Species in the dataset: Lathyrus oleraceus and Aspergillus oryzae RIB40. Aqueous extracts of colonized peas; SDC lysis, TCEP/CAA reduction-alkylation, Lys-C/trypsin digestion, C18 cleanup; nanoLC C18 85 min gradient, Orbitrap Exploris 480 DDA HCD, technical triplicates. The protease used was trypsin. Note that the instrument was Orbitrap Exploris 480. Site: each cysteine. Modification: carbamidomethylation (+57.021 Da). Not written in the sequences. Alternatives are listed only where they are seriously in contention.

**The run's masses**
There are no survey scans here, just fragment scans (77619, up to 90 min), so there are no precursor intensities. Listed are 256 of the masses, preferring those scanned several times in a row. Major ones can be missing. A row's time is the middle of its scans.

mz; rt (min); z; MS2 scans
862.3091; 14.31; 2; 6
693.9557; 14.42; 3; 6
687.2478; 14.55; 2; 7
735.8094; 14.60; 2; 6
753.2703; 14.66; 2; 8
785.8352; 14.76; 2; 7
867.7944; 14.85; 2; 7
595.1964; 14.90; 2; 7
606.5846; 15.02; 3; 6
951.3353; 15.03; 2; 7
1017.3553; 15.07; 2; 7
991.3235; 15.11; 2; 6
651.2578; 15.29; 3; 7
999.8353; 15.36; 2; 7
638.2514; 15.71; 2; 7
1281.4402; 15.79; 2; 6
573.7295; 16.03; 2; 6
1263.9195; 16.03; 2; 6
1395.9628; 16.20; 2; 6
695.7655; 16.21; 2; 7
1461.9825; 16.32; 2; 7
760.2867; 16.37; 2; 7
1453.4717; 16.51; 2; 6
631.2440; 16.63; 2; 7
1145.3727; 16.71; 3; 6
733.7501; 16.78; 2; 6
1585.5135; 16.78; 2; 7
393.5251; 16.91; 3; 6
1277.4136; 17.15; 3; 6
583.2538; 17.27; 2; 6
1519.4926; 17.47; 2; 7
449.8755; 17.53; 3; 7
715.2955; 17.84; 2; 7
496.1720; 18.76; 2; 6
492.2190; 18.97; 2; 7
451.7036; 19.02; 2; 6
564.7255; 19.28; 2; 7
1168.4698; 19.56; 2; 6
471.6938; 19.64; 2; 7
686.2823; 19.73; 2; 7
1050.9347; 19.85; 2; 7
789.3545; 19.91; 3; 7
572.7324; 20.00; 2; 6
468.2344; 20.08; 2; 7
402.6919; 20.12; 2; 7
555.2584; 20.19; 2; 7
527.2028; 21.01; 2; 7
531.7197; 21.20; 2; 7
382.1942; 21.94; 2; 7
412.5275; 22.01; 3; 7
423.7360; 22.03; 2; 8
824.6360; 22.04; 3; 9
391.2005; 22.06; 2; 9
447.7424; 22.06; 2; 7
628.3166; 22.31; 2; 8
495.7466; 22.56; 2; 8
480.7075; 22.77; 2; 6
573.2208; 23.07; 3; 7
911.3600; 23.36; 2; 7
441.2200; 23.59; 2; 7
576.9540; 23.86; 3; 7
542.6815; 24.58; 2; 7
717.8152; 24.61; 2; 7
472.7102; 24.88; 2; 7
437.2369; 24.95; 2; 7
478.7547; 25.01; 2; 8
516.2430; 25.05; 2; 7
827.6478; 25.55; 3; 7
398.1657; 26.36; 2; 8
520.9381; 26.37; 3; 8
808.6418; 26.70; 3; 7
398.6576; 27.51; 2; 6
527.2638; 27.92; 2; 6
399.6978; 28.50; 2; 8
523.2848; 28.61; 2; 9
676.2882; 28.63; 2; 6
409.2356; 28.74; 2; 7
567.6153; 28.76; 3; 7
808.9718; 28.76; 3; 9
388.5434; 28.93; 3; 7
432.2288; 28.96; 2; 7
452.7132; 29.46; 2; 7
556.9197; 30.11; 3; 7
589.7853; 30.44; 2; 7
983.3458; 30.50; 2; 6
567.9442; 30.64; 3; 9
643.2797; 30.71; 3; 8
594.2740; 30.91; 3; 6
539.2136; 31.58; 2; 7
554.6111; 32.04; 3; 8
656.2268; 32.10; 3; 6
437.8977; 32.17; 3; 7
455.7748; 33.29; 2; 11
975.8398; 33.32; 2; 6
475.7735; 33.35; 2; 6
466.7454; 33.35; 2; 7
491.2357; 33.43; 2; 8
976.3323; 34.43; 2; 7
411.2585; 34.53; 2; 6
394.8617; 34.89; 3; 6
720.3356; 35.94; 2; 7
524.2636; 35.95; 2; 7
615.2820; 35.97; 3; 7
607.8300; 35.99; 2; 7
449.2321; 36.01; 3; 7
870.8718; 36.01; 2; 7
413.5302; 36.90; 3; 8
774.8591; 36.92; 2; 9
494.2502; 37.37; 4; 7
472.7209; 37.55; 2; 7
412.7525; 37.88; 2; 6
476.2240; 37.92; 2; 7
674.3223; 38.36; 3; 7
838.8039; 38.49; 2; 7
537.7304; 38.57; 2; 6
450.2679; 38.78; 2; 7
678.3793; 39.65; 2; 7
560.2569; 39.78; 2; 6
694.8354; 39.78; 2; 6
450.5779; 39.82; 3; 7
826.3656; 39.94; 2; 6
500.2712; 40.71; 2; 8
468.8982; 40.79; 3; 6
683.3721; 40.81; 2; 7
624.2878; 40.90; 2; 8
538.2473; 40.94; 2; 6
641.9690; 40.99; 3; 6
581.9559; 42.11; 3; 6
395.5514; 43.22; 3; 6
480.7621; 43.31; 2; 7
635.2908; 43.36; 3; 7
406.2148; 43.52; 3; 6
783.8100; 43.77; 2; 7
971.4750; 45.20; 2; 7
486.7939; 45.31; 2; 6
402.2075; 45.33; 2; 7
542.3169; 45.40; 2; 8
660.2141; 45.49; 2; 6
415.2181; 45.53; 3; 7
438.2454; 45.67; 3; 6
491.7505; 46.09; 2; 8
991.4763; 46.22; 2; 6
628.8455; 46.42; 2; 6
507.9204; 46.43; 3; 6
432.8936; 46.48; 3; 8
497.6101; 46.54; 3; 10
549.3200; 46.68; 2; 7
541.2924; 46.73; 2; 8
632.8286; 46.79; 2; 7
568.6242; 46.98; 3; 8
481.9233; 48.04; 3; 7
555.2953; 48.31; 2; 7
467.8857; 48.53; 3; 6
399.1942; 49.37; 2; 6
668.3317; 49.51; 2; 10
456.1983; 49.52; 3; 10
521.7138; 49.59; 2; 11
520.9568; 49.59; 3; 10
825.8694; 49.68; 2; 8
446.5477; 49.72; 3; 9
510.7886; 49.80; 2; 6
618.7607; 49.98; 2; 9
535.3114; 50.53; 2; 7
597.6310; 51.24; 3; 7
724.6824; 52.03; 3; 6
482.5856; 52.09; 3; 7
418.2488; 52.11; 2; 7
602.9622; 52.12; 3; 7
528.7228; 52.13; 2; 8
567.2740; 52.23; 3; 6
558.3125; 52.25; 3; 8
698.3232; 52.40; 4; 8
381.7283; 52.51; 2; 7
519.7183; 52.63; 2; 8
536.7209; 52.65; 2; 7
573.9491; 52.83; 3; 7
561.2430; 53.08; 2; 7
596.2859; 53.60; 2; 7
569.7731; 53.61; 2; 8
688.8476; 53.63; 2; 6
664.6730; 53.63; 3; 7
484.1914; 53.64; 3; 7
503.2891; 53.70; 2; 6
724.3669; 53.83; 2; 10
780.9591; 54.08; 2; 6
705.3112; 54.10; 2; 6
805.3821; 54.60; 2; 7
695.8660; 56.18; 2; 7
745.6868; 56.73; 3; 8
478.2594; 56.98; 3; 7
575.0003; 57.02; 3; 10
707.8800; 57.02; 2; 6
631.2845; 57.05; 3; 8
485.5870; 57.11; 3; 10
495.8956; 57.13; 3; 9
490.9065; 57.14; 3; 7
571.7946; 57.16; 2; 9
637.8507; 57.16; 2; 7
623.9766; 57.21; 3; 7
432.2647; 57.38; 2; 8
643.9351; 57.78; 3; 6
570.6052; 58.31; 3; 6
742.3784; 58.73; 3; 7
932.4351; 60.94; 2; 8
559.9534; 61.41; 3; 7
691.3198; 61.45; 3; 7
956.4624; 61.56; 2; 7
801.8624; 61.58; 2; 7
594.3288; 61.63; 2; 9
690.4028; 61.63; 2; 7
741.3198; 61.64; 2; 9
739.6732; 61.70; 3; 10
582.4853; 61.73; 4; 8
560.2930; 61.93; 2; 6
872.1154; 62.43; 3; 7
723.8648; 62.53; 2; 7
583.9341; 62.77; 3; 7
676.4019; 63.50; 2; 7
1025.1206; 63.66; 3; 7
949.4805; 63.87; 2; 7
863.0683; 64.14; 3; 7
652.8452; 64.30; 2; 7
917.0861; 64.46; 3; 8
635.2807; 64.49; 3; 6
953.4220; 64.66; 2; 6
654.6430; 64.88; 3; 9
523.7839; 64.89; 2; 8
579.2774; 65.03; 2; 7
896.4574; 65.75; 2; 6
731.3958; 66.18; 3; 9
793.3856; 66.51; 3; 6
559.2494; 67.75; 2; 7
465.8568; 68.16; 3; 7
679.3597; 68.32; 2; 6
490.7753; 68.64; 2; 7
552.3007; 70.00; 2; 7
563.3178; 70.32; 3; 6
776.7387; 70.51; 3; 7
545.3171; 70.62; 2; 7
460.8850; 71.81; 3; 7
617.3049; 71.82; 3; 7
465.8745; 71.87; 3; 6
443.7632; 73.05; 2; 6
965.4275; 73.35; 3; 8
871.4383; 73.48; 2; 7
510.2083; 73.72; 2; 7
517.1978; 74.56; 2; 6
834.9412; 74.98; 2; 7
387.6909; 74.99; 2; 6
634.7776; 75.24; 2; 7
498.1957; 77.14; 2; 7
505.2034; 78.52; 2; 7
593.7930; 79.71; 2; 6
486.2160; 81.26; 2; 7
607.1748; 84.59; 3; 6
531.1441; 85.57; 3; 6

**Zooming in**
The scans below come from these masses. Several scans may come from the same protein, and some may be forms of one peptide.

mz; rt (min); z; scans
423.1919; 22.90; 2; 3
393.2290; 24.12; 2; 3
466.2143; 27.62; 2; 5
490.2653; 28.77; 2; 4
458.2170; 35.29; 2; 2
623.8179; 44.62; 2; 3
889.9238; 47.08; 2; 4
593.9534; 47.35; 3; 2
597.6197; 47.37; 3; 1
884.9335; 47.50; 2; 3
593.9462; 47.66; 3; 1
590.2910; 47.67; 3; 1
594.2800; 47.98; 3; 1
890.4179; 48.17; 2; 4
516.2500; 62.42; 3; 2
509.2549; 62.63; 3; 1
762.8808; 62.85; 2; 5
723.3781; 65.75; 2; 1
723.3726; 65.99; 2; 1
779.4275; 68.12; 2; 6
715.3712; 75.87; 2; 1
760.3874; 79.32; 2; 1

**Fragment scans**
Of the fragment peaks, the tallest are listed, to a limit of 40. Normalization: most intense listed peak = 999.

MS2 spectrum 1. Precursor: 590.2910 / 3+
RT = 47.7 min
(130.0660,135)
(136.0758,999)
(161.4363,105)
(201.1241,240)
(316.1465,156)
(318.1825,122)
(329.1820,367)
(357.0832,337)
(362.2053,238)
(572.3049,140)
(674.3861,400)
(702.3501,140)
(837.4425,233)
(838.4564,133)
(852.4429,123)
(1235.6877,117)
Annotation: 136.08 (immonium Y), 674.39 (y6), 329.18 (y6-17(2+)), 201.12 (b2), 362.21 (y3), 837.44 (y7)
Best match: LSDLTGDTEYAQLSQK, probability 90%

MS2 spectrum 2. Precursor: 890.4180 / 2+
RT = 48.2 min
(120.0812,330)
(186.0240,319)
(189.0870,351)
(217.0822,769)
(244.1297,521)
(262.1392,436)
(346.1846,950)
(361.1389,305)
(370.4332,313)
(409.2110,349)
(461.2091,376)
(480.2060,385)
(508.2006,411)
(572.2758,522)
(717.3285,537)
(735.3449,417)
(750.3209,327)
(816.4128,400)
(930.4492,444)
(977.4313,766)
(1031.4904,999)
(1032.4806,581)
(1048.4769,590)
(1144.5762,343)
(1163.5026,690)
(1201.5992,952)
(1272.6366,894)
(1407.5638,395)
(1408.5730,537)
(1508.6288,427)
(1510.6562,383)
Annotation: 1031.49 (y11), 1201.60 (y13), 346.18 (y4), 1272.64 (y14), 217.08 (b2), 717.33 (y8), 930.45 (y10), 508.20 (b5), 461.21 (y5), 189.09 (a2), 1144.58 (y12), 120.08 (immonium F), 361.14 (b4)
Best match: TDSGFAGLTNVNAAN[Deamidated]GGGR, probability 98%

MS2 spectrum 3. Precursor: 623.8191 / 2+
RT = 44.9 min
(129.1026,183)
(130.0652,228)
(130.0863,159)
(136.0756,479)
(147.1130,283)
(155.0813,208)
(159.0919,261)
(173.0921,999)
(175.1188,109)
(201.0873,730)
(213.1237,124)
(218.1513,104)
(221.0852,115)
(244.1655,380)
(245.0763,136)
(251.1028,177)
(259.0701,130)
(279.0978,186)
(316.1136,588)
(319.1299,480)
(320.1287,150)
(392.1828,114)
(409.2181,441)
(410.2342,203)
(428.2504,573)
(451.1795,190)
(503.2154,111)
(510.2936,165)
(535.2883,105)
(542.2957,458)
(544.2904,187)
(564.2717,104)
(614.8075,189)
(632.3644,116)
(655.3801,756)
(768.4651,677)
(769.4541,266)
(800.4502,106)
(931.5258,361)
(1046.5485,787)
Annotation: 173.09 (a2), 1046.55 (y9), 655.38 (y6), 201.09 (b2), 768.47 (y7), 316.11 (b3), 428.25 (y4), 136.08 (immonium Y), 542.30 (y5), 244.17 (y2), 931.53 (y8), 147.11 (y1), 410.23 (y4-18), 614.81 (prec-18(2+)), 279.10 (int. DY), 129.10 (y1-18), 251.10 (int. DY-28), 130.09 (y1-17), 245.08 (int. ED), 392.18 (int. DYL)
Best match: AEDYLLNPSPK, probability 99%

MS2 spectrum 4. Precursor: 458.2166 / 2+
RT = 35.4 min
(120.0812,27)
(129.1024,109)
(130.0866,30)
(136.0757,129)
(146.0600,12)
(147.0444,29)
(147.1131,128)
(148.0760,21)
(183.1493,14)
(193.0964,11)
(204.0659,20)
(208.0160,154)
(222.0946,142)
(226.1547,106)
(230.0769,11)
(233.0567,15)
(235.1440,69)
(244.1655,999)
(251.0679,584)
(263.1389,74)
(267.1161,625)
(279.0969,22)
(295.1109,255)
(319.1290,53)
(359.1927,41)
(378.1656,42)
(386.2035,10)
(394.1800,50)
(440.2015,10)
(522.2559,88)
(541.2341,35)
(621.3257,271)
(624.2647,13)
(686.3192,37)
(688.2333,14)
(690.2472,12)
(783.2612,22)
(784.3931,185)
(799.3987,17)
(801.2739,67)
Annotation: 244.17 (y2), 267.12 (a2), 621.33 (y5), 295.11 (b2), 784.39 (y6), 136.08 (immonium Y), 147.11 (y1), 129.10 (y1-18), 226.15 (y2-18), 522.26 (y4), 263.14 (int. YV), 235.14 (int. YV-28), 394.18 (b3), 378.17 (int. VYD), 359.19 (y3), 130.09 (y1-17), 279.10 (int. YD)
Best match: MYVYDPK, probability 99%

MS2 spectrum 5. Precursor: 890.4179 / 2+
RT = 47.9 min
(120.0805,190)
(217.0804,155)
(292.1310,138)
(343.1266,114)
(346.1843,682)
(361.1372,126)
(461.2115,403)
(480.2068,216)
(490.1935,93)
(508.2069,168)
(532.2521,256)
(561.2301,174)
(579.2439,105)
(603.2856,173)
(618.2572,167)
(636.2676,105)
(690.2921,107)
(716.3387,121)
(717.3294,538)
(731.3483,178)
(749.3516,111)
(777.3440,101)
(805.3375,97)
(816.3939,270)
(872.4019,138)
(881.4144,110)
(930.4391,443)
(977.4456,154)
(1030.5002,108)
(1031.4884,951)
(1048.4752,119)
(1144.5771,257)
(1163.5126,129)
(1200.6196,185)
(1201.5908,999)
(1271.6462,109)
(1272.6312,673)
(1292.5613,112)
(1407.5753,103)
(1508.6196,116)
The same precursor as scan 2 and at about the same time. Shared peaks include scan 2's y4, y5, y8, y10, y11, y12, y13 and y14.
Annotation: 1201.59 (y13), 1031.49 (y11), 346.18 (y4), 1272.63 (y14), 717.33 (y8), 930.44 (y10), 461.21 (y5), 816.39 (y9), 1144.58 (y12), 532.25 (y6), 480.21 (a5), 120.08 (immonium F), 731.35 (b8-18), 561.23 (b6-18), 603.29 (y7), 508.21 (b5), 618.26 (b7-18), 217.08 (b2), 292.13 (int. SGF), 361.14 (b4), 343.13 (b4-18), 749.35 (b8), 881.41 (prec-18(2+)), 636.27 (b7), 579.24 (b6), 490.19 (b5-18)
Best match: TDSGFAGLTNVNAAN[Deamidated]GGGR, probability 99%

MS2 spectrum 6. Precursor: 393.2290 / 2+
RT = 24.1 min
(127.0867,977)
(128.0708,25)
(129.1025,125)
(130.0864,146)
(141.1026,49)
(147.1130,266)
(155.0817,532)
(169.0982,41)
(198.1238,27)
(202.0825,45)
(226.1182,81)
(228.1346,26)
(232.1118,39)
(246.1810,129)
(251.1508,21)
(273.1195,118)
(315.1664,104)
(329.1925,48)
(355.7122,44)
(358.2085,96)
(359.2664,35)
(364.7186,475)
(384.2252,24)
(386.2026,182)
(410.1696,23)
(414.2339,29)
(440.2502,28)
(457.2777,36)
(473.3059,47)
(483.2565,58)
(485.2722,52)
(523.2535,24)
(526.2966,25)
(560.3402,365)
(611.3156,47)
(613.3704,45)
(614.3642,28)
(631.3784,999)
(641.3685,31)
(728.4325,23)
Annotation: 631.38 (y6), 127.09 (a2), 155.08 (b2), 364.72 (y7(2+)), 560.34 (y5), 147.11 (y1), 386.20 (int. ASNL), 130.09 (y1-17), 246.18 (y2), 129.10 (y1-18), 273.12 (int. ASN), 315.17 (int. SNL), 226.12 (b3), 483.26 (int. PASNL), 141.10 (int. PA-28), 473.31 (y4), 613.37 (y6-18), 202.08 (int. SN), 355.71 (y7-18(2+)), 169.10 (int. PA), 359.27 (y3), 414.23 (int. SNLV), 198.12 (a3), 228.13 (int. NL), 384.23 (prec-18(2+)), 523.25 (b6-17), 410.17 (b5-17), 728.43 (y7)
Best match: GPASNLVK, probability 99%

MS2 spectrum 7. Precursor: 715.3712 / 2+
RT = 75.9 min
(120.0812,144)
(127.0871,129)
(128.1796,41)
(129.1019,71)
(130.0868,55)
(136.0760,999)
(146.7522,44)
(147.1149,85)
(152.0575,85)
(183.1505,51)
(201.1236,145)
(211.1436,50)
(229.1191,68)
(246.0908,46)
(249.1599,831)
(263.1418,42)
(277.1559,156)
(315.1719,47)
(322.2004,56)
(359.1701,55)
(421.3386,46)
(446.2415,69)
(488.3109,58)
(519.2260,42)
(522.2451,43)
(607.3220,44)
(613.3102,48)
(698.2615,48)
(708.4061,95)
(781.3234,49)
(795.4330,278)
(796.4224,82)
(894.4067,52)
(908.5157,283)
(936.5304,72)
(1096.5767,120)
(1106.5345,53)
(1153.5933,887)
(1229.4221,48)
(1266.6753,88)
Annotation: 136.08 (immonium Y), 1153.59 (y11), 249.16 (a2), 908.52 (y8), 795.43 (y7), 277.16 (b2), 201.12 (int. LS), 1096.58 (y10), 708.41 (y6), 1266.68 (y12), 147.11 (y1), 129.10 (y1-18), 446.24 (y8-17(2+)), 229.12 (int. DL), 488.31 (y4), 130.09 (y1-17), 246.09 (int. GGM), 522.25 (b5)
Best match: YLGGMLSGYDLLK, probability 99%

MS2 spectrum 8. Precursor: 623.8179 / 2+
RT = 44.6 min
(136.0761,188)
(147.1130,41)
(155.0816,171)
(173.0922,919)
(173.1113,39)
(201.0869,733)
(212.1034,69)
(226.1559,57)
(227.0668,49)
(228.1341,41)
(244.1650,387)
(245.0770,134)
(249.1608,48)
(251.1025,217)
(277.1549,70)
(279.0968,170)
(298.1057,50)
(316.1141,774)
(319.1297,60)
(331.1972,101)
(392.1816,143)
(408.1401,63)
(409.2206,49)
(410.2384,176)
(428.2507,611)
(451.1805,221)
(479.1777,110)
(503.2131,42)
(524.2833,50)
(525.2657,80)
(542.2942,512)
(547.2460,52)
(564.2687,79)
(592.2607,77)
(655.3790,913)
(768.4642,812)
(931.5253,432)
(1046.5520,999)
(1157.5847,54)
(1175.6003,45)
The same precursor as scan 3 and at about the same time. Recurring here: scan 3's y1, y2, y4, y5, y6, y7, y8 and y9.
Annotation: 1046.55 (y9), 173.09 (a2), 655.38 (y6), 768.46 (y7), 316.11 (b3), 201.09 (b2), 428.25 (y4), 542.29 (y5), 931.53 (y8), 244.17 (y2), 451.18 (a4), 251.10 (int. DY-28), 136.08 (immonium Y), 410.24 (y4-18), 279.10 (int. DY), 392.18 (int. DYL), 245.08 (int. ED), 479.18 (b4), 331.20 (y3), 525.27 (y5-17), 564.27 (a5), 592.26 (b5), 277.15 (int. YL), 212.10 (int. NP), 408.14 (int. EDY), 226.16 (y2-18), 1157.58 (y10-18), 298.11 (b3-18), 524.28 (y5-18), 227.07 (int. ED-18), 249.16 (int. YL-28), 1175.60 (y10), 147.11 (y1), 228.13 (int. LN)
Best match: AEDYLLNPSPK, probability 99%

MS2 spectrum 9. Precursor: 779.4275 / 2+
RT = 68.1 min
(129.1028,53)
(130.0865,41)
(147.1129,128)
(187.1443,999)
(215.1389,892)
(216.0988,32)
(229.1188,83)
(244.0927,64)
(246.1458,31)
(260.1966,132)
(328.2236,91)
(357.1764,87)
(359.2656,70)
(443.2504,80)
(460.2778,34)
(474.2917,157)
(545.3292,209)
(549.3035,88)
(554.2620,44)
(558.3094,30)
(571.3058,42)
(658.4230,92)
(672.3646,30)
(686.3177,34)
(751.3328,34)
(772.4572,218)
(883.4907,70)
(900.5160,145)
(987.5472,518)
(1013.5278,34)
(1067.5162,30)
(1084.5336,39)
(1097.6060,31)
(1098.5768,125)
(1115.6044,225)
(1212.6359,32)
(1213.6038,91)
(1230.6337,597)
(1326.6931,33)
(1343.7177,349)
Annotation: 187.14 (a2), 215.14 (b2), 1230.63 (y11), 987.55 (y9), 1343.72 (y12), 1115.60 (y10), 772.46 (y7), 545.33 (y5), 474.29 (y4), 900.52 (y8), 260.20 (y2), 147.11 (y1), 1098.58 (y10-17), 1213.60 (y11-17), 328.22 (b3), 549.30 (y10-18(2+)), 357.18 (int. LDQ), 229.12 (int. LD), 443.25 (b4), 359.27 (y3), 883.49 (y8-17), 244.09 (int. DQ), 129.10 (y1-18), 571.31 (b5), 130.09 (y1-17), 1013.53 (b9), 1326.69 (y12-17), 216.10 (int. QS), 1097.61 (y10-18), 558.31 (y10(2+)), 672.36 (y12(2+))
Best match: TLLDQSQNLADVLK, probability 99%

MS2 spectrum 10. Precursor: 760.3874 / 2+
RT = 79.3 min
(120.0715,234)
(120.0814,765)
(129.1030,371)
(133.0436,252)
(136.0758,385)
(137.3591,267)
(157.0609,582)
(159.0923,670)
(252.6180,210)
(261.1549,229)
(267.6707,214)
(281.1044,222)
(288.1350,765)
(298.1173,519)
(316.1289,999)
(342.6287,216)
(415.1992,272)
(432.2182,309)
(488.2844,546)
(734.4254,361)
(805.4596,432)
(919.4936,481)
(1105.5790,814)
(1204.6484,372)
Annotation: 316.13 (b2), 1105.58 (y9), 120.08 (immonium F), 288.14 (a2), 159.09 (immonium W), 488.28 (y4), 298.12 (b2-18), 919.49 (y8), 805.46 (y7), 1204.65 (y10), 129.10 (y1-18), 734.43 (y6), 415.20 (b3), 261.15 (y2)
Best match: EWVWNAFVNINK, probability 99%

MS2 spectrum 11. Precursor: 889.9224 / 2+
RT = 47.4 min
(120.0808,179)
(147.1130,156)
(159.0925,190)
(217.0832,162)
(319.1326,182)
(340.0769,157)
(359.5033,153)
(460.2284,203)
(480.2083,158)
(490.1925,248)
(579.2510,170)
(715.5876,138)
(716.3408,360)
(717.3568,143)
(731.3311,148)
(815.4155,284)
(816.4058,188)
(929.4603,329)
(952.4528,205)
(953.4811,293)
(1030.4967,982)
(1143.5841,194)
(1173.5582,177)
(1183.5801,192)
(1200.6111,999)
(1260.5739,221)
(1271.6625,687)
Relative to scan 5, the neutral mass is about 0.99 Da lighter. Recurring here: scan 5's b2 and b6. Moved by the same mass: that scan's y5 to 460.23, y8 to 716.34, y9 to 815.42, y10 to 929.46, y11 to 1030.50.
Annotation: 1200.61 (y13), 1030.50 (y11), 1271.66 (y14), 716.34 (y8), 929.46 (y10), 815.42 (y9), 490.19 (b5-18), 460.23 (y5), 1143.58 (y12), 1183.58 (y13-17), 120.08 (immonium F), 579.25 (b6), 217.08 (b2), 731.33 (b8-18)
Best match: TDSGFAGLTNVNAANGGGR, probability 99%

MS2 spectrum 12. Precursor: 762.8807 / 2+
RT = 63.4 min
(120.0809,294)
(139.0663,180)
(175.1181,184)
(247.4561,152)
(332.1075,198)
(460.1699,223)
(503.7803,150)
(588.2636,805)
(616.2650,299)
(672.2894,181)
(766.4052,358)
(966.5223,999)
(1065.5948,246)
Annotation: 966.52 (y8), 766.41 (y6), 120.08 (immonium F), 1065.59 (y9), 460.17 (b4), 332.11 (b3), 175.12 (y1)
Best match: TDDQVSLFETTIR, probability 90%

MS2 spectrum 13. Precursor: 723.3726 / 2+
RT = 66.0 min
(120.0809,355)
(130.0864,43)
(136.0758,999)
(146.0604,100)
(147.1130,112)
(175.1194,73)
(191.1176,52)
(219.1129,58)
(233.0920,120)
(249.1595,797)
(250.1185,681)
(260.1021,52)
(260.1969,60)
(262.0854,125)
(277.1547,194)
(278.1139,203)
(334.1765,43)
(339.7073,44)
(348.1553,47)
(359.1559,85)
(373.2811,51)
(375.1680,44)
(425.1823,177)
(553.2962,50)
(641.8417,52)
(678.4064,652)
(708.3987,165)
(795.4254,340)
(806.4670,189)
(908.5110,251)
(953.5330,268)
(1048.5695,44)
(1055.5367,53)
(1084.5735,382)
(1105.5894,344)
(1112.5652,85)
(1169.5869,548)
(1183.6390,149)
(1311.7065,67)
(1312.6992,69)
Against scan 7, this peptide measures about 16.00 Da heavier. Shared peaks include that scan's b2, y1, y6, y7 and y8. Shifted by that mass: that scan's y10 to 1112.57, y11 to 1169.59.
Annotation: 136.08 (immonium Y), 249.16 (a2), 1169.59 (y11), 1105.59 (y11-64), 795.43 (y7), 908.51 (y8), 277.15 (b2), 708.40 (y6), 262.09 (int. GGM[Oxidation]), 147.11 (y1), 1112.57 (y10), 260.20 (y2), 1055.54 (y9), 641.84 (y12(2+)), 373.28 (y3), 1048.57 (y10-64), 375.17 (int. LGGM[Oxidation]), 130.09 (y1-17), 334.18 (b3)
Best match: YLGGM[Oxidation]LSGYDLLK, probability 99%
Further peaks fit a co-eluting peptide: NYFAETEQVMFQPGHIVR [z=3] - 175.12 (y1), 278.11 (b2), 425.18 (b3), 678.41 (y6), 806.47 (y7), 953.53 (y8), 1084.57 (y9), 1183.64 (y10), 1311.71 (y11)

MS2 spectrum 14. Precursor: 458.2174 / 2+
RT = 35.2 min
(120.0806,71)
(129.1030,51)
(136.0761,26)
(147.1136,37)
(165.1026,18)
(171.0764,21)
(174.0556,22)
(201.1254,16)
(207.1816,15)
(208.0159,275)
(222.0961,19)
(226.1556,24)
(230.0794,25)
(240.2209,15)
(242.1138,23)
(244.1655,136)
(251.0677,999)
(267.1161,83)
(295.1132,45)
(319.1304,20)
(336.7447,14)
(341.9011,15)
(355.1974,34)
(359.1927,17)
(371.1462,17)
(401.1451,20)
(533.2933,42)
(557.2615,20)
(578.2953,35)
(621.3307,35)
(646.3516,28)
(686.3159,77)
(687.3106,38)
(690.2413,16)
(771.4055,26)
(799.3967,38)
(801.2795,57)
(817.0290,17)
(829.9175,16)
Same precursor as scan 4 and at about the same time. Recurring here: that scan's b2, y1, y2, y3 and y5.
Annotation: 244.17 (y2), 267.12 (a2), 129.10 (y1-18), 295.11 (b2), 147.11 (y1), 621.33 (y5), 136.08 (immonium Y), 226.16 (y2-18), 359.19 (y3)
Best match: MYVYDPK, probability 95%

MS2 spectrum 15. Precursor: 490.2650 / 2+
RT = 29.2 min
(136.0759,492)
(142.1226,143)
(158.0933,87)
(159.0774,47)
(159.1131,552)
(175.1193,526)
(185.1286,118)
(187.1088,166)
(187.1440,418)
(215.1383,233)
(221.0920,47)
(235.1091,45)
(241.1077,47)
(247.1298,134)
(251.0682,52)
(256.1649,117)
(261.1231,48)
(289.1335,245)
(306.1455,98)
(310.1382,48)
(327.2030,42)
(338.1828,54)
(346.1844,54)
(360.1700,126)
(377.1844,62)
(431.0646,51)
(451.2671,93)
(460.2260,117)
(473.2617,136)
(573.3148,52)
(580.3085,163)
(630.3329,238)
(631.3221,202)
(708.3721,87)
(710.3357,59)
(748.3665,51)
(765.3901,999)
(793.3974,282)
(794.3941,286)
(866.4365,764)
Annotation: 765.39 (y6), 866.44 (y7), 175.12 (y1), 136.08 (immonium Y), 187.14 (a2), 215.14 (b2), 580.31 (y4), 451.27 (y3), 708.37 (y5), 158.09 (y1-17), 338.18 (y2), 748.37 (y6-17), 159.08 (int. TG)
Best match: ITGQEIYR, probability 99%
Further peaks fit a co-eluting peptide: SVYGINNGR [z=2] - 187.11 (b2), 346.18 (y3), 460.23 (y4), 573.31 (y5), 630.33 (y6), 793.40 (y7)

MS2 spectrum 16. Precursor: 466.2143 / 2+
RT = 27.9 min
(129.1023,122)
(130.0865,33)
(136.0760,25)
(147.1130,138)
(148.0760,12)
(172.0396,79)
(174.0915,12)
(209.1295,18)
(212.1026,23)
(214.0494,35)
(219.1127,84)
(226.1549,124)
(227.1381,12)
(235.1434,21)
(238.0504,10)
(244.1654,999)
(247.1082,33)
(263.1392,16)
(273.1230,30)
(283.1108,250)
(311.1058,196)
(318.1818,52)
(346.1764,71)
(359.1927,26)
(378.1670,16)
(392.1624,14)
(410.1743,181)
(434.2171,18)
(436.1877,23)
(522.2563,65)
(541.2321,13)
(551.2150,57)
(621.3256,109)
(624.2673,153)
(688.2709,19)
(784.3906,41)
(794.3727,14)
Relative to scan 14, this peptide measures about 15.99 Da heavier. Recurring here: scan 14's y1, y2, y3 and y5. Shifted by that mass: that scan's b2 to 311.11.
Annotation: 244.17 (y2), 283.11 (a2), 311.11 (b2), 410.17 (b3), 624.27 (b5-64), 147.11 (y1), 226.15 (y2-18), 129.10 (y1-18), 621.33 (y5), 346.18 (b3-64), 522.26 (y4), 784.39 (y6), 247.11 (b2-64), 130.09 (y1-17), 359.19 (y3), 136.08 (immonium Y), 235.14 (int. YV-28), 688.27 (b5), 434.22 (prec-64(2+)), 263.14 (int. YV), 378.17 (int. VYD), 392.16 (b3-18), 541.23 (int. YVYD), 227.14 (y2-17)
Best match: M[Oxidation]YVYDPK, probability 99%

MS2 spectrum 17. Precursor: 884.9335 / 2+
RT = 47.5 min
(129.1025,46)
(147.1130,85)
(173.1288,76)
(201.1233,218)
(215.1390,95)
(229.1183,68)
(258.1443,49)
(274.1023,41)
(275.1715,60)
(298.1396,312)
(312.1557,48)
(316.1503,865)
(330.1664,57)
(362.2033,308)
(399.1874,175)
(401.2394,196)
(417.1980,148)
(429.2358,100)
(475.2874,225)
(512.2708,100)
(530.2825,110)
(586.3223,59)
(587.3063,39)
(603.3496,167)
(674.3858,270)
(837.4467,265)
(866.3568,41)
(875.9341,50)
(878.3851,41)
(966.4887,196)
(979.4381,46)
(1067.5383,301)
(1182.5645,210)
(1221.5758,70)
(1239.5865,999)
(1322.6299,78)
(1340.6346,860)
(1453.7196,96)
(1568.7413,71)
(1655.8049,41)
Same neutral mass as scan 1, in a different charge state and at about the same time. Recurring here: scan 1's b2, y3, y6 and y7.
Annotation: 1239.59 (y11), 316.15 (b3), 1340.63 (y12), 298.14 (b3-18), 362.20 (y3), 1067.54 (y9), 674.39 (y6), 837.45 (y7), 475.29 (y4), 201.12 (b2), 1182.56 (y10), 401.24 (a4), 966.49 (y8), 603.35 (y5), 417.20 (int. SDLT), 530.28 (b5), 512.27 (b5-18), 429.24 (b4), 1453.72 (y13), 215.14 (int. LT), 147.11 (y1), 1322.63 (y12-18), 173.13 (a2), 1568.74 (y14), 1221.58 (y11-18), 229.12 (int. DL), 275.17 (y2), 586.32 (y5-17), 330.17 (int. DLT), 875.93 (prec-18(2+)), 258.14 (y2-17), 312.16 (int. DLT-18), 129.10 (y1-18), 274.10 (int. TGD), 587.31 (b6)
Best match: LSDLTGDTEYAQLSQK, probability 99%

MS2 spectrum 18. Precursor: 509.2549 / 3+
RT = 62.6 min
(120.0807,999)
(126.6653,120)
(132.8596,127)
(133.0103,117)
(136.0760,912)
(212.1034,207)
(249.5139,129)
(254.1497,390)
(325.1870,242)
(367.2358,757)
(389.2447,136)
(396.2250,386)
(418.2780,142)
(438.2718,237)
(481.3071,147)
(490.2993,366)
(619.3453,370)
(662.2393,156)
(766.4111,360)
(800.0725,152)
Annotation: 120.08 (immonium F), 619.35 (y5), 490.30 (y4), 766.41 (y6), 389.24 (y3)
Best match: TDDQVSLFETTIR as its M+1 isotope, probability 90%

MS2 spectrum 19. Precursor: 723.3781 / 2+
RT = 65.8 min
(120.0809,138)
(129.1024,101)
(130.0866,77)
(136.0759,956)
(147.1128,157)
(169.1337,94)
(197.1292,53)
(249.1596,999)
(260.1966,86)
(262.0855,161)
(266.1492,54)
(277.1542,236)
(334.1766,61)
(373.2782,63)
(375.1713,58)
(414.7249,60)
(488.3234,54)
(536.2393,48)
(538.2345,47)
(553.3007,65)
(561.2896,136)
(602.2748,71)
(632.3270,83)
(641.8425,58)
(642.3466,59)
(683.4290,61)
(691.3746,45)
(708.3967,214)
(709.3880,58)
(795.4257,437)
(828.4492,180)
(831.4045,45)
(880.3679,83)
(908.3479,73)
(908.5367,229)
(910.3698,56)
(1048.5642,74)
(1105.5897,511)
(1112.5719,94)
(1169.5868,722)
Same precursor as scan 13 and at about the same time. The peaks in common include scan 13's y1, y2, y3, y6, y7, y10, y11 and y12(2+).
Annotation: 249.16 (a2), 136.08 (immonium Y), 1169.59 (y11), 1105.59 (y11-64), 795.43 (y7), 277.15 (b2), 708.40 (y6), 262.09 (int. GGM[Oxidation]), 147.11 (y1), 129.10 (y1-18), 1112.57 (y10), 260.20 (y2), 130.09 (y1-17), 1048.56 (y10-64), 373.28 (y3), 334.18 (b3), 642.35 (y12(2+)+i), 375.17 (int. LGGM[Oxidation]), 641.84 (y12(2+)), 538.23 (b5), 691.37 (y6-17)
Best match: YLGGM[Oxidation]LSGYDLLK, probability 90%

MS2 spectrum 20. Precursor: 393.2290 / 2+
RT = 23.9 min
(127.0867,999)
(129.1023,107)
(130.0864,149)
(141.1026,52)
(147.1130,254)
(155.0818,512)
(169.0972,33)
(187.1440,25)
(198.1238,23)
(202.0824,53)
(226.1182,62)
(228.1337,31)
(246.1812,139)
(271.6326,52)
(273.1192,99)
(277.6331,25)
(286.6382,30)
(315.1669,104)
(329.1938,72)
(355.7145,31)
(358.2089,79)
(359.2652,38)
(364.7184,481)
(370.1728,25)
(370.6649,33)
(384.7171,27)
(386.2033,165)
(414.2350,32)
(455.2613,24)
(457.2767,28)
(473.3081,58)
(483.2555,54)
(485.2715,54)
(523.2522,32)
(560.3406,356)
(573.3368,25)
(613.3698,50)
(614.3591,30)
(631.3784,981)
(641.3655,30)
The same precursor as scan 6 and at about the same time. Shared peaks include scan 6's b3, y1, y2, y3, y4, y5, y6 and y7(2+).
Annotation: 127.09 (a2), 631.38 (y6), 155.08 (b2), 364.72 (y7(2+)), 560.34 (y5), 147.11 (y1), 386.20 (int. ASNL), 130.09 (y1-17), 246.18 (y2), 129.10 (y1-18), 315.17 (int. SNL), 273.12 (int. ASN), 226.12 (b3), 473.31 (y4), 483.26 (int. PASNL), 202.08 (int. SN), 141.10 (int. PA-28), 613.37 (y6-18), 359.27 (y3), 169.10 (int. PA), 523.25 (b6-17), 414.24 (int. SNLV), 228.13 (int. NL), 355.71 (y7-18(2+)), 384.72 (prec-17(2+)), 370.17 (int. PASN), 198.12 (a3)
Best match: GPASNLVK, probability 99%

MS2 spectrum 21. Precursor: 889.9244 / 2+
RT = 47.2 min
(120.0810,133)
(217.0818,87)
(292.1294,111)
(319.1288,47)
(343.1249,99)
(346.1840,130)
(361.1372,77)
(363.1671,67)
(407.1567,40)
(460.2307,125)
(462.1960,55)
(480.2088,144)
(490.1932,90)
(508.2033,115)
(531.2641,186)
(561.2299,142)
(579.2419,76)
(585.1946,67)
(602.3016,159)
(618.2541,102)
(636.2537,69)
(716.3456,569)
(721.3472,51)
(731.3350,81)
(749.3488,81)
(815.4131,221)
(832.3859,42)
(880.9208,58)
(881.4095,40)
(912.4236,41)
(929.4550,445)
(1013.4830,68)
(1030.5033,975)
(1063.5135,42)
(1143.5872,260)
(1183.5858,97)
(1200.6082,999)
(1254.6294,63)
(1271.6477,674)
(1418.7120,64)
The same precursor as scan 11 and at about the same time. Recurring here: that scan's y5, y8, y9, y10, y11, y12, y13 and y14.
Annotation: 1200.61 (y13), 1030.50 (y11), 1271.65 (y14), 716.35 (y8), 929.46 (y10), 1143.59 (y12), 815.41 (y9), 531.26 (y6), 602.30 (y7), 480.21 (a5), 561.23 (b6-18), 120.08 (immonium F), 346.18 (y4), 460.23 (y5), 508.20 (b5), 292.13 (int. SGF), 618.25 (b7-18), 343.12 (b4-18), 1183.59 (y13-17), 490.19 (b5-18), 217.08 (b2), 749.35 (b8), 731.34 (b8-18), 361.14 (b4), 579.24 (b6), 1013.48 (y11-17), 363.17 (int. SGFA), 1418.71 (y15), 1254.63 (y14-17), 880.92 (prec-18(2+)), 1063.51 (b11), 832.39 (b9-18), 912.42 (y10-17), 881.41 (prec-17(2+)), 407.16 (int. DSGF)
Best match: TDSGFAGLTNVNAANGGGR, probability 99%

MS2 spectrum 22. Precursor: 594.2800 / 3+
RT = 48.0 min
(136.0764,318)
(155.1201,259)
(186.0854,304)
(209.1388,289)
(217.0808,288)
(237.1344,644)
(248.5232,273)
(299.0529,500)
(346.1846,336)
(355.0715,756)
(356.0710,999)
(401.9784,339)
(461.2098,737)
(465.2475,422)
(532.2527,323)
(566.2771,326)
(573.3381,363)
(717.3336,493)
Annotation: 461.21 (y5), 717.33 (y8), 346.18 (y4), 532.25 (y6), 217.08 (b2)
Best match: TDSGFAGLTNVNAAN[Deamidated]GGGR as its M+1 isotope, probability 45% or anything else, probability 55%

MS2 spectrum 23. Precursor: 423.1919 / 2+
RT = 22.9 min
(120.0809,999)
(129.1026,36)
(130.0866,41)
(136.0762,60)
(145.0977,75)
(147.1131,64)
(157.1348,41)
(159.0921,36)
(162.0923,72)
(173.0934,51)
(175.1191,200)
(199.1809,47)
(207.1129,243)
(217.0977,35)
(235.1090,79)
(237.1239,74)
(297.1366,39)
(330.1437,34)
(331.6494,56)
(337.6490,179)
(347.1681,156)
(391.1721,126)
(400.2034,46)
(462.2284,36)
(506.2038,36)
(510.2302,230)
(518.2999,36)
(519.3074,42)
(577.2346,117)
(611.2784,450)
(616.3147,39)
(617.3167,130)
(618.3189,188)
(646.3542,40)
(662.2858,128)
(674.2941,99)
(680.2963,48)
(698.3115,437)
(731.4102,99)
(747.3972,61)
Annotation: 120.08 (immonium F), 611.28 (y5), 698.31 (y6), 207.11 (a2), 510.23 (y4), 175.12 (y1), 347.17 (y3), 235.11 (b2), 136.08 (immonium Y), 680.30 (y6-18), 297.14 (y5-18(2+)), 217.10 (b2-18), 330.14 (y3-17)
Best match: FSTYGDR, probability 99%

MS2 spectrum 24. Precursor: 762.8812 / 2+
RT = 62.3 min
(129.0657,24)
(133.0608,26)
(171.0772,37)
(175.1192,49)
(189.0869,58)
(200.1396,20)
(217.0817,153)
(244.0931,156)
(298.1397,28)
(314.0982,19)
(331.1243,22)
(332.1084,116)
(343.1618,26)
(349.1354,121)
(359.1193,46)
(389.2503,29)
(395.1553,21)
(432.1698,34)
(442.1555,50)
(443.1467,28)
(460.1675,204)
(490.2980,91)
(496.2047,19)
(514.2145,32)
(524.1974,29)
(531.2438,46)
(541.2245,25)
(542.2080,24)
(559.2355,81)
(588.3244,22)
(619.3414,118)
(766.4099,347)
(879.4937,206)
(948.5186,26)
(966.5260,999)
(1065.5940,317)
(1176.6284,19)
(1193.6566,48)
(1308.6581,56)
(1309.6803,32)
Same precursor as scan 12. The peaks in common include that scan's b3, b4, y1, y6, y8 and y9.
Annotation: 966.53 (y8), 766.41 (y6), 1065.59 (y9), 879.49 (y7), 460.17 (b4), 244.09 (int. DQ), 217.08 (b2), 619.34 (y5), 332.11 (b3), 490.30 (y4), 559.24 (b5), 189.09 (a2), 442.16 (b4-18), 175.12 (y1), 1193.66 (y10), 531.24 (a5), 359.12 (int. DDQ), 432.17 (a4), 389.25 (y3), 343.16 (int. DQV), 948.52 (y8-18), 541.22 (b5-18), 542.21 (b5-17), 588.32 (y10-18(2+)), 314.10 (b3-18), 1176.63 (y10-17)
Best match: TDDQVSLFETTIR, probability 99%

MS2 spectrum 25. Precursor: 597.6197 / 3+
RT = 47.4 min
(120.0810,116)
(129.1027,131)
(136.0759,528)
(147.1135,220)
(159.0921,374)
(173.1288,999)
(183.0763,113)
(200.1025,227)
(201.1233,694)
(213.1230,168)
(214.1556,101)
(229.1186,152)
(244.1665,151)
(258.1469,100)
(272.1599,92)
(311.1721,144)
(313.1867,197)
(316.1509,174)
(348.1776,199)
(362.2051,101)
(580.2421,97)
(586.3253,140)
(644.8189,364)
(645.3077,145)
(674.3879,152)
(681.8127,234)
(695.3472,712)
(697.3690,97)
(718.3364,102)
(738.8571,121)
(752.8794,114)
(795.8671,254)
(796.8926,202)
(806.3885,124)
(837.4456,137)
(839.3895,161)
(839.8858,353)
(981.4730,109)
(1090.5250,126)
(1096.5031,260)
Relative to scan 17, this peptide measures about 21.98 Da heavier. The peaks in common include scan 17's b2, b3, y1, y3, y6 and y7.
Annotation: 173.13 (a2), 201.12 (b2), 136.08 (immonium Y), 795.87 (y14(2+)), 681.81 (y12(2+)), 200.10 (int. AQ), 147.11 (y1), 313.19 (int. AQL), 316.15 (b3), 839.39 (y15(2+)), 229.12 (int. DL), 674.39 (y6), 586.33 (y5-17), 837.45 (y7), 129.10 (y1-18), 362.21 (y3), 258.15 (y2-17), 272.16 (int. LTG)
Best match: LSDLTGDTEYAQLSQK + a sodium ion in place of a proton (+21.982 Da) (site open), probability 90%

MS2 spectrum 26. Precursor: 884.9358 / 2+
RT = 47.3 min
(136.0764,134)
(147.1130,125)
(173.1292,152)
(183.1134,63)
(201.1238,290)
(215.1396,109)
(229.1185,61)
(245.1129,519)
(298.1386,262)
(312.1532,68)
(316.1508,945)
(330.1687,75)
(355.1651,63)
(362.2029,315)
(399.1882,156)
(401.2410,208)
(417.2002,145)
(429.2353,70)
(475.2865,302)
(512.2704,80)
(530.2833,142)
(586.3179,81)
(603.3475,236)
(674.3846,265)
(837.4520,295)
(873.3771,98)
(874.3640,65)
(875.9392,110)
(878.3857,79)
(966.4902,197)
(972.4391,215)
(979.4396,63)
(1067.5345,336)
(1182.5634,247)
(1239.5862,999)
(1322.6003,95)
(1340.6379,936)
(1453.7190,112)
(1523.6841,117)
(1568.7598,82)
The same precursor as scan 17 and at about the same time. The peaks in common include scan 17's y7, y8, y9, y10, y11, y12, y13 and y14.
Annotation: 1239.59 (y11), 316.15 (b3), 1340.64 (y12), 1067.53 (y9), 362.20 (y3), 475.29 (y4), 837.45 (y7), 201.12 (b2), 674.38 (y6), 298.14 (b3-18), 1182.56 (y10), 603.35 (y5), 401.24 (a4), 966.49 (y8), 173.13 (a2), 417.20 (int. SDLT), 530.28 (b5), 136.08 (immonium Y), 147.11 (y1), 1453.72 (y13), 215.14 (int. LT), 1568.76 (y14), 586.32 (y5-17), 512.27 (b5-18), 330.17 (int. DLT), 429.24 (b4), 312.15 (int. DLT-18), 183.11 (b2-18), 229.12 (int. DL)
Best match: LSDLTGDTEYAQLSQK, probability 99%

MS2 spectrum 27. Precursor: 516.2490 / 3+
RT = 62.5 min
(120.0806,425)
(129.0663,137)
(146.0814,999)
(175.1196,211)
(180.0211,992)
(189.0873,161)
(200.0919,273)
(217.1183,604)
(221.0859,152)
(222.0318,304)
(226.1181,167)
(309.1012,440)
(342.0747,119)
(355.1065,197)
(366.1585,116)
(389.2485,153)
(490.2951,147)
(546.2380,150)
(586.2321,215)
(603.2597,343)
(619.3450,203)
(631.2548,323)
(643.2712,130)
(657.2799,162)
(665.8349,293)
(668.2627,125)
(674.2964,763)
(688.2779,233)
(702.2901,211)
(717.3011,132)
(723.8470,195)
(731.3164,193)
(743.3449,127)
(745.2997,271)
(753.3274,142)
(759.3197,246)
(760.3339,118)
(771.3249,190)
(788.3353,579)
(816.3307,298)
Relative to scan 24, the neutral mass is about 21.98 Da heavier. Shared peaks include scan 24's y1, y3, y4 and y5.
Annotation: 120.08 (immonium F), 665.83 (y11(2+)), 175.12 (y1), 619.35 (y5), 189.09 (a2), 389.25 (y3), 490.30 (y4), 668.26 (b6)
Best match: TDDQVSLFETTIR with a sodium ion in place of a proton (+21.982 Da); the site is not settled, probability 70% or anything else, probability 30%

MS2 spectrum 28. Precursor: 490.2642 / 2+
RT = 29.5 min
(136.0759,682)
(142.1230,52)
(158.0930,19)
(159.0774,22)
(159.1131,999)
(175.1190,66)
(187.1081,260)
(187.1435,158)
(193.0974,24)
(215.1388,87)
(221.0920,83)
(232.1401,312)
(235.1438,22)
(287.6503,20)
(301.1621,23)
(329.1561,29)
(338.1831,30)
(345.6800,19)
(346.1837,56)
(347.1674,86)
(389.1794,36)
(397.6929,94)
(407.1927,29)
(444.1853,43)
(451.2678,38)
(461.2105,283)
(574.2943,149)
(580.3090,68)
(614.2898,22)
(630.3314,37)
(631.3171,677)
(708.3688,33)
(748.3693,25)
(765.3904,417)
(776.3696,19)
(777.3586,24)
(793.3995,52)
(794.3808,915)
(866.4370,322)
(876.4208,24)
Same precursor as scan 15 and at about the same time. The peaks in common include that scan's b2, y1, y2, y3, y4, y5, y6 and y7.
Annotation: 136.08 (immonium Y), 765.39 (y6), 866.44 (y7), 187.14 (a2), 215.14 (b2), 580.31 (y4), 175.12 (y1), 451.27 (y3), 708.37 (y5), 338.18 (y2), 748.37 (y6-17), 345.68 (y5-18(2+)), 158.09 (y1-17)
Best match: ITGQEIYR, probability 99%
Further peaks fit a co-eluting peptide: SVYGINNGR [z=2] - 187.11 (b2), 232.14 (y2), 346.18 (y3), 407.19 (b4), 630.33 (y6), 793.40 (y7)

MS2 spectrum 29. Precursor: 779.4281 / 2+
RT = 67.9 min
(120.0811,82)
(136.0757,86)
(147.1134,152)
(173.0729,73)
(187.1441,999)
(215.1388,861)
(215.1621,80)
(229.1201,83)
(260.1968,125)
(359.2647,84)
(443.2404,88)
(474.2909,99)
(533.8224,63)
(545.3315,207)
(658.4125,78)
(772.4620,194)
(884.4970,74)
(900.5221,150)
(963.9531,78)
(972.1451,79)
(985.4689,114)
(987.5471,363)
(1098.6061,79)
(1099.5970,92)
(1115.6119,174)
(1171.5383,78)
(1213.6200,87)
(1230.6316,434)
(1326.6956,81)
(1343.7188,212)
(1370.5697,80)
Same precursor as scan 9 and at about the same time. Shared peaks include that scan's y4, y5, y7, y8, y9, y10, y11 and y12.
Annotation: 187.14 (a2), 215.14 (b2), 1230.63 (y11), 987.55 (y9), 1343.72 (y12), 545.33 (y5), 772.46 (y7), 1115.61 (y10), 147.11 (y1), 900.52 (y8), 260.20 (y2), 474.29 (y4), 1213.62 (y11-17), 359.26 (y3), 229.12 (int. LD), 1326.70 (y12-17), 658.41 (y6)
Best match: TLLDQSQNLADVLK, probability 99%

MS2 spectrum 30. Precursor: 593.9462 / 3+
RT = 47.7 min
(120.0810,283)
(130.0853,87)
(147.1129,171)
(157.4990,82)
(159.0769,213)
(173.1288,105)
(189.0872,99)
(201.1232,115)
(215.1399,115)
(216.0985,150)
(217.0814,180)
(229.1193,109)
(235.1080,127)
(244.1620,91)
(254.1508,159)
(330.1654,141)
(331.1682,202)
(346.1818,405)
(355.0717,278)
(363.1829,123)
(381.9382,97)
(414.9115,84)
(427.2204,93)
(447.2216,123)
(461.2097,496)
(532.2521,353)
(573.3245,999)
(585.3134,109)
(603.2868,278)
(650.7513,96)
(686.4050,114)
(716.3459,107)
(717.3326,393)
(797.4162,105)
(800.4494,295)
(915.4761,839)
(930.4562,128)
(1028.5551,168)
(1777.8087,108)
Same neutral mass as scan 5, at another charge and at about the same time. Recurring here: that scan's b2, y4, y5, y6, y7, y8 and y10.
Annotation: 461.21 (y5), 346.18 (y4), 717.33 (y8), 532.25 (y6), 120.08 (immonium F), 603.29 (y7), 217.08 (b2), 930.46 (y10), 189.09 (a2)
Best match: TDSGFAGLTNVNAAN[Deamidated]GGGR, probability 90%

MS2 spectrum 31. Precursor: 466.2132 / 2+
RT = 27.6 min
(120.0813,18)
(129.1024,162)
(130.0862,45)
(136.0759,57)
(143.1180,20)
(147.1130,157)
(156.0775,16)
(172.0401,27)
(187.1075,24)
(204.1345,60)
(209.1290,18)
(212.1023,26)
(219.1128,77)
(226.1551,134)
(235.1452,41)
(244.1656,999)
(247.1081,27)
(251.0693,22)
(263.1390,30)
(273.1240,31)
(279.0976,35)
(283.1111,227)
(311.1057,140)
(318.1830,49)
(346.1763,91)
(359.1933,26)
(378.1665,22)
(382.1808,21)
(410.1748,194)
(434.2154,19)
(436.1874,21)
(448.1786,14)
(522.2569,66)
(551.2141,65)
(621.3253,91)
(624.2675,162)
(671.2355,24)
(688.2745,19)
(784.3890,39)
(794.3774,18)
The same precursor as scan 16 and at about the same time. The peaks in common include scan 16's b2, b3, y1, y2, y3, y4, y5 and y6.
Annotation: 244.17 (y2), 283.11 (a2), 410.17 (b3), 129.10 (y1-18), 624.27 (b5-64), 147.11 (y1), 311.11 (b2), 226.16 (y2-18), 346.18 (b3-64), 621.33 (y5), 522.26 (y4), 136.08 (immonium Y), 130.09 (y1-17), 235.15 (int. YV-28), 784.39 (y6), 279.10 (int. YD), 263.14 (int. YV), 247.11 (b2-64), 359.19 (y3), 378.17 (int. VYD), 382.18 (a3), 434.22 (prec-64(2+))
Best match: M[Oxidation]YVYDPK, probability 99%

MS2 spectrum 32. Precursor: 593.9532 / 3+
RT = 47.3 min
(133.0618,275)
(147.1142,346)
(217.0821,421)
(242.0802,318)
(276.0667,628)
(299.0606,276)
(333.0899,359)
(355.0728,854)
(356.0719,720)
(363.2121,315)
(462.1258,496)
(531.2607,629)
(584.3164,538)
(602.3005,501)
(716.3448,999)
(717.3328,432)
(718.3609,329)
Annotation: 716.34 (y8), 531.26 (y6), 602.30 (y7), 217.08 (b2)
Best match: TDSGFAGLTNVNAANGGGR as its M+1 isotope, probability 60% or anything else, probability 40%

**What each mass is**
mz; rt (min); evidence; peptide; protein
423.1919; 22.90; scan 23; FSTYGDR; mns1B
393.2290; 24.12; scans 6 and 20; GPASNLVK; mns1B
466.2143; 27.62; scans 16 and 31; M[Oxidation]YVYDPK; mns1B
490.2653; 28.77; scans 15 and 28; ITGQEIYR; mns1B
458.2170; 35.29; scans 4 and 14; MYVYDPK; mns1B
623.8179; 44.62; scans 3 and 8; AEDYLLNPSPK; mns1B
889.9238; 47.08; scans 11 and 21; TDSGFAGLTNVNAANGGGR; mns1B
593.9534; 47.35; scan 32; TDSGFAGLTNVNAANGGGR as its M+1 isotope (uncertain); mns1B, if the peptide is right
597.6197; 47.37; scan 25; LSDLTGDTEYAQLSQK + a sodium ion in place of a proton (+21.982 Da) (site open); mns1B
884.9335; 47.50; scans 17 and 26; LSDLTGDTEYAQLSQK; mns1B
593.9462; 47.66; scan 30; TDSGFAGLTNVNAAN[Deamidated]GGGR; mns1B
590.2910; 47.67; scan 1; LSDLTGDTEYAQLSQK; mns1B
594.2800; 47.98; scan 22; TDSGFAGLTNVNAAN[Deamidated]GGGR as its M+1 isotope (only a guess); mns1B, if the peptide is right
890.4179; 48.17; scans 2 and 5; TDSGFAGLTNVNAAN[Deamidated]GGGR; mns1B
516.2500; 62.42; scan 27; TDDQVSLFETTIR with a sodium ion in place of a proton (+21.982 Da); the site is not settled (uncertain); mns1B, if the peptide is right
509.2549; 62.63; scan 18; TDDQVSLFETTIR as its M+1 isotope; mns1B
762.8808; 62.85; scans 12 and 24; TDDQVSLFETTIR; mns1B
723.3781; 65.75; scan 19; YLGGM[Oxidation]LSGYDLLK; mns1B
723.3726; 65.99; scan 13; YLGGM[Oxidation]LSGYDLLK; mns1B
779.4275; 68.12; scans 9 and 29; TLLDQSQNLADVLK; mns1B
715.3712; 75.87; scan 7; YLGGMLSGYDLLK; mns1B
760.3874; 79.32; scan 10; EWVWNAFVNINK; mns1B

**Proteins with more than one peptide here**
- Scans 1, 2, 3, 4, 5, 6, 7, 8, 9, 10, 11, 12, 13, 14, 15, 16, 17, 18, 19, 20, 21, 23, 24, 25, 26, 28, 29, 30 and 31: 11 peptides of Mannosyl-oligosaccharide alpha-1,2-mannosidase 1B (mns1B, Q2ULB2). These scans cover residues 114-147, 154-167, 209-235, 276-282, 284-290, 420-439 and 443-461 of its 510 residues. Scans 22, 27 and 32 may belong here too.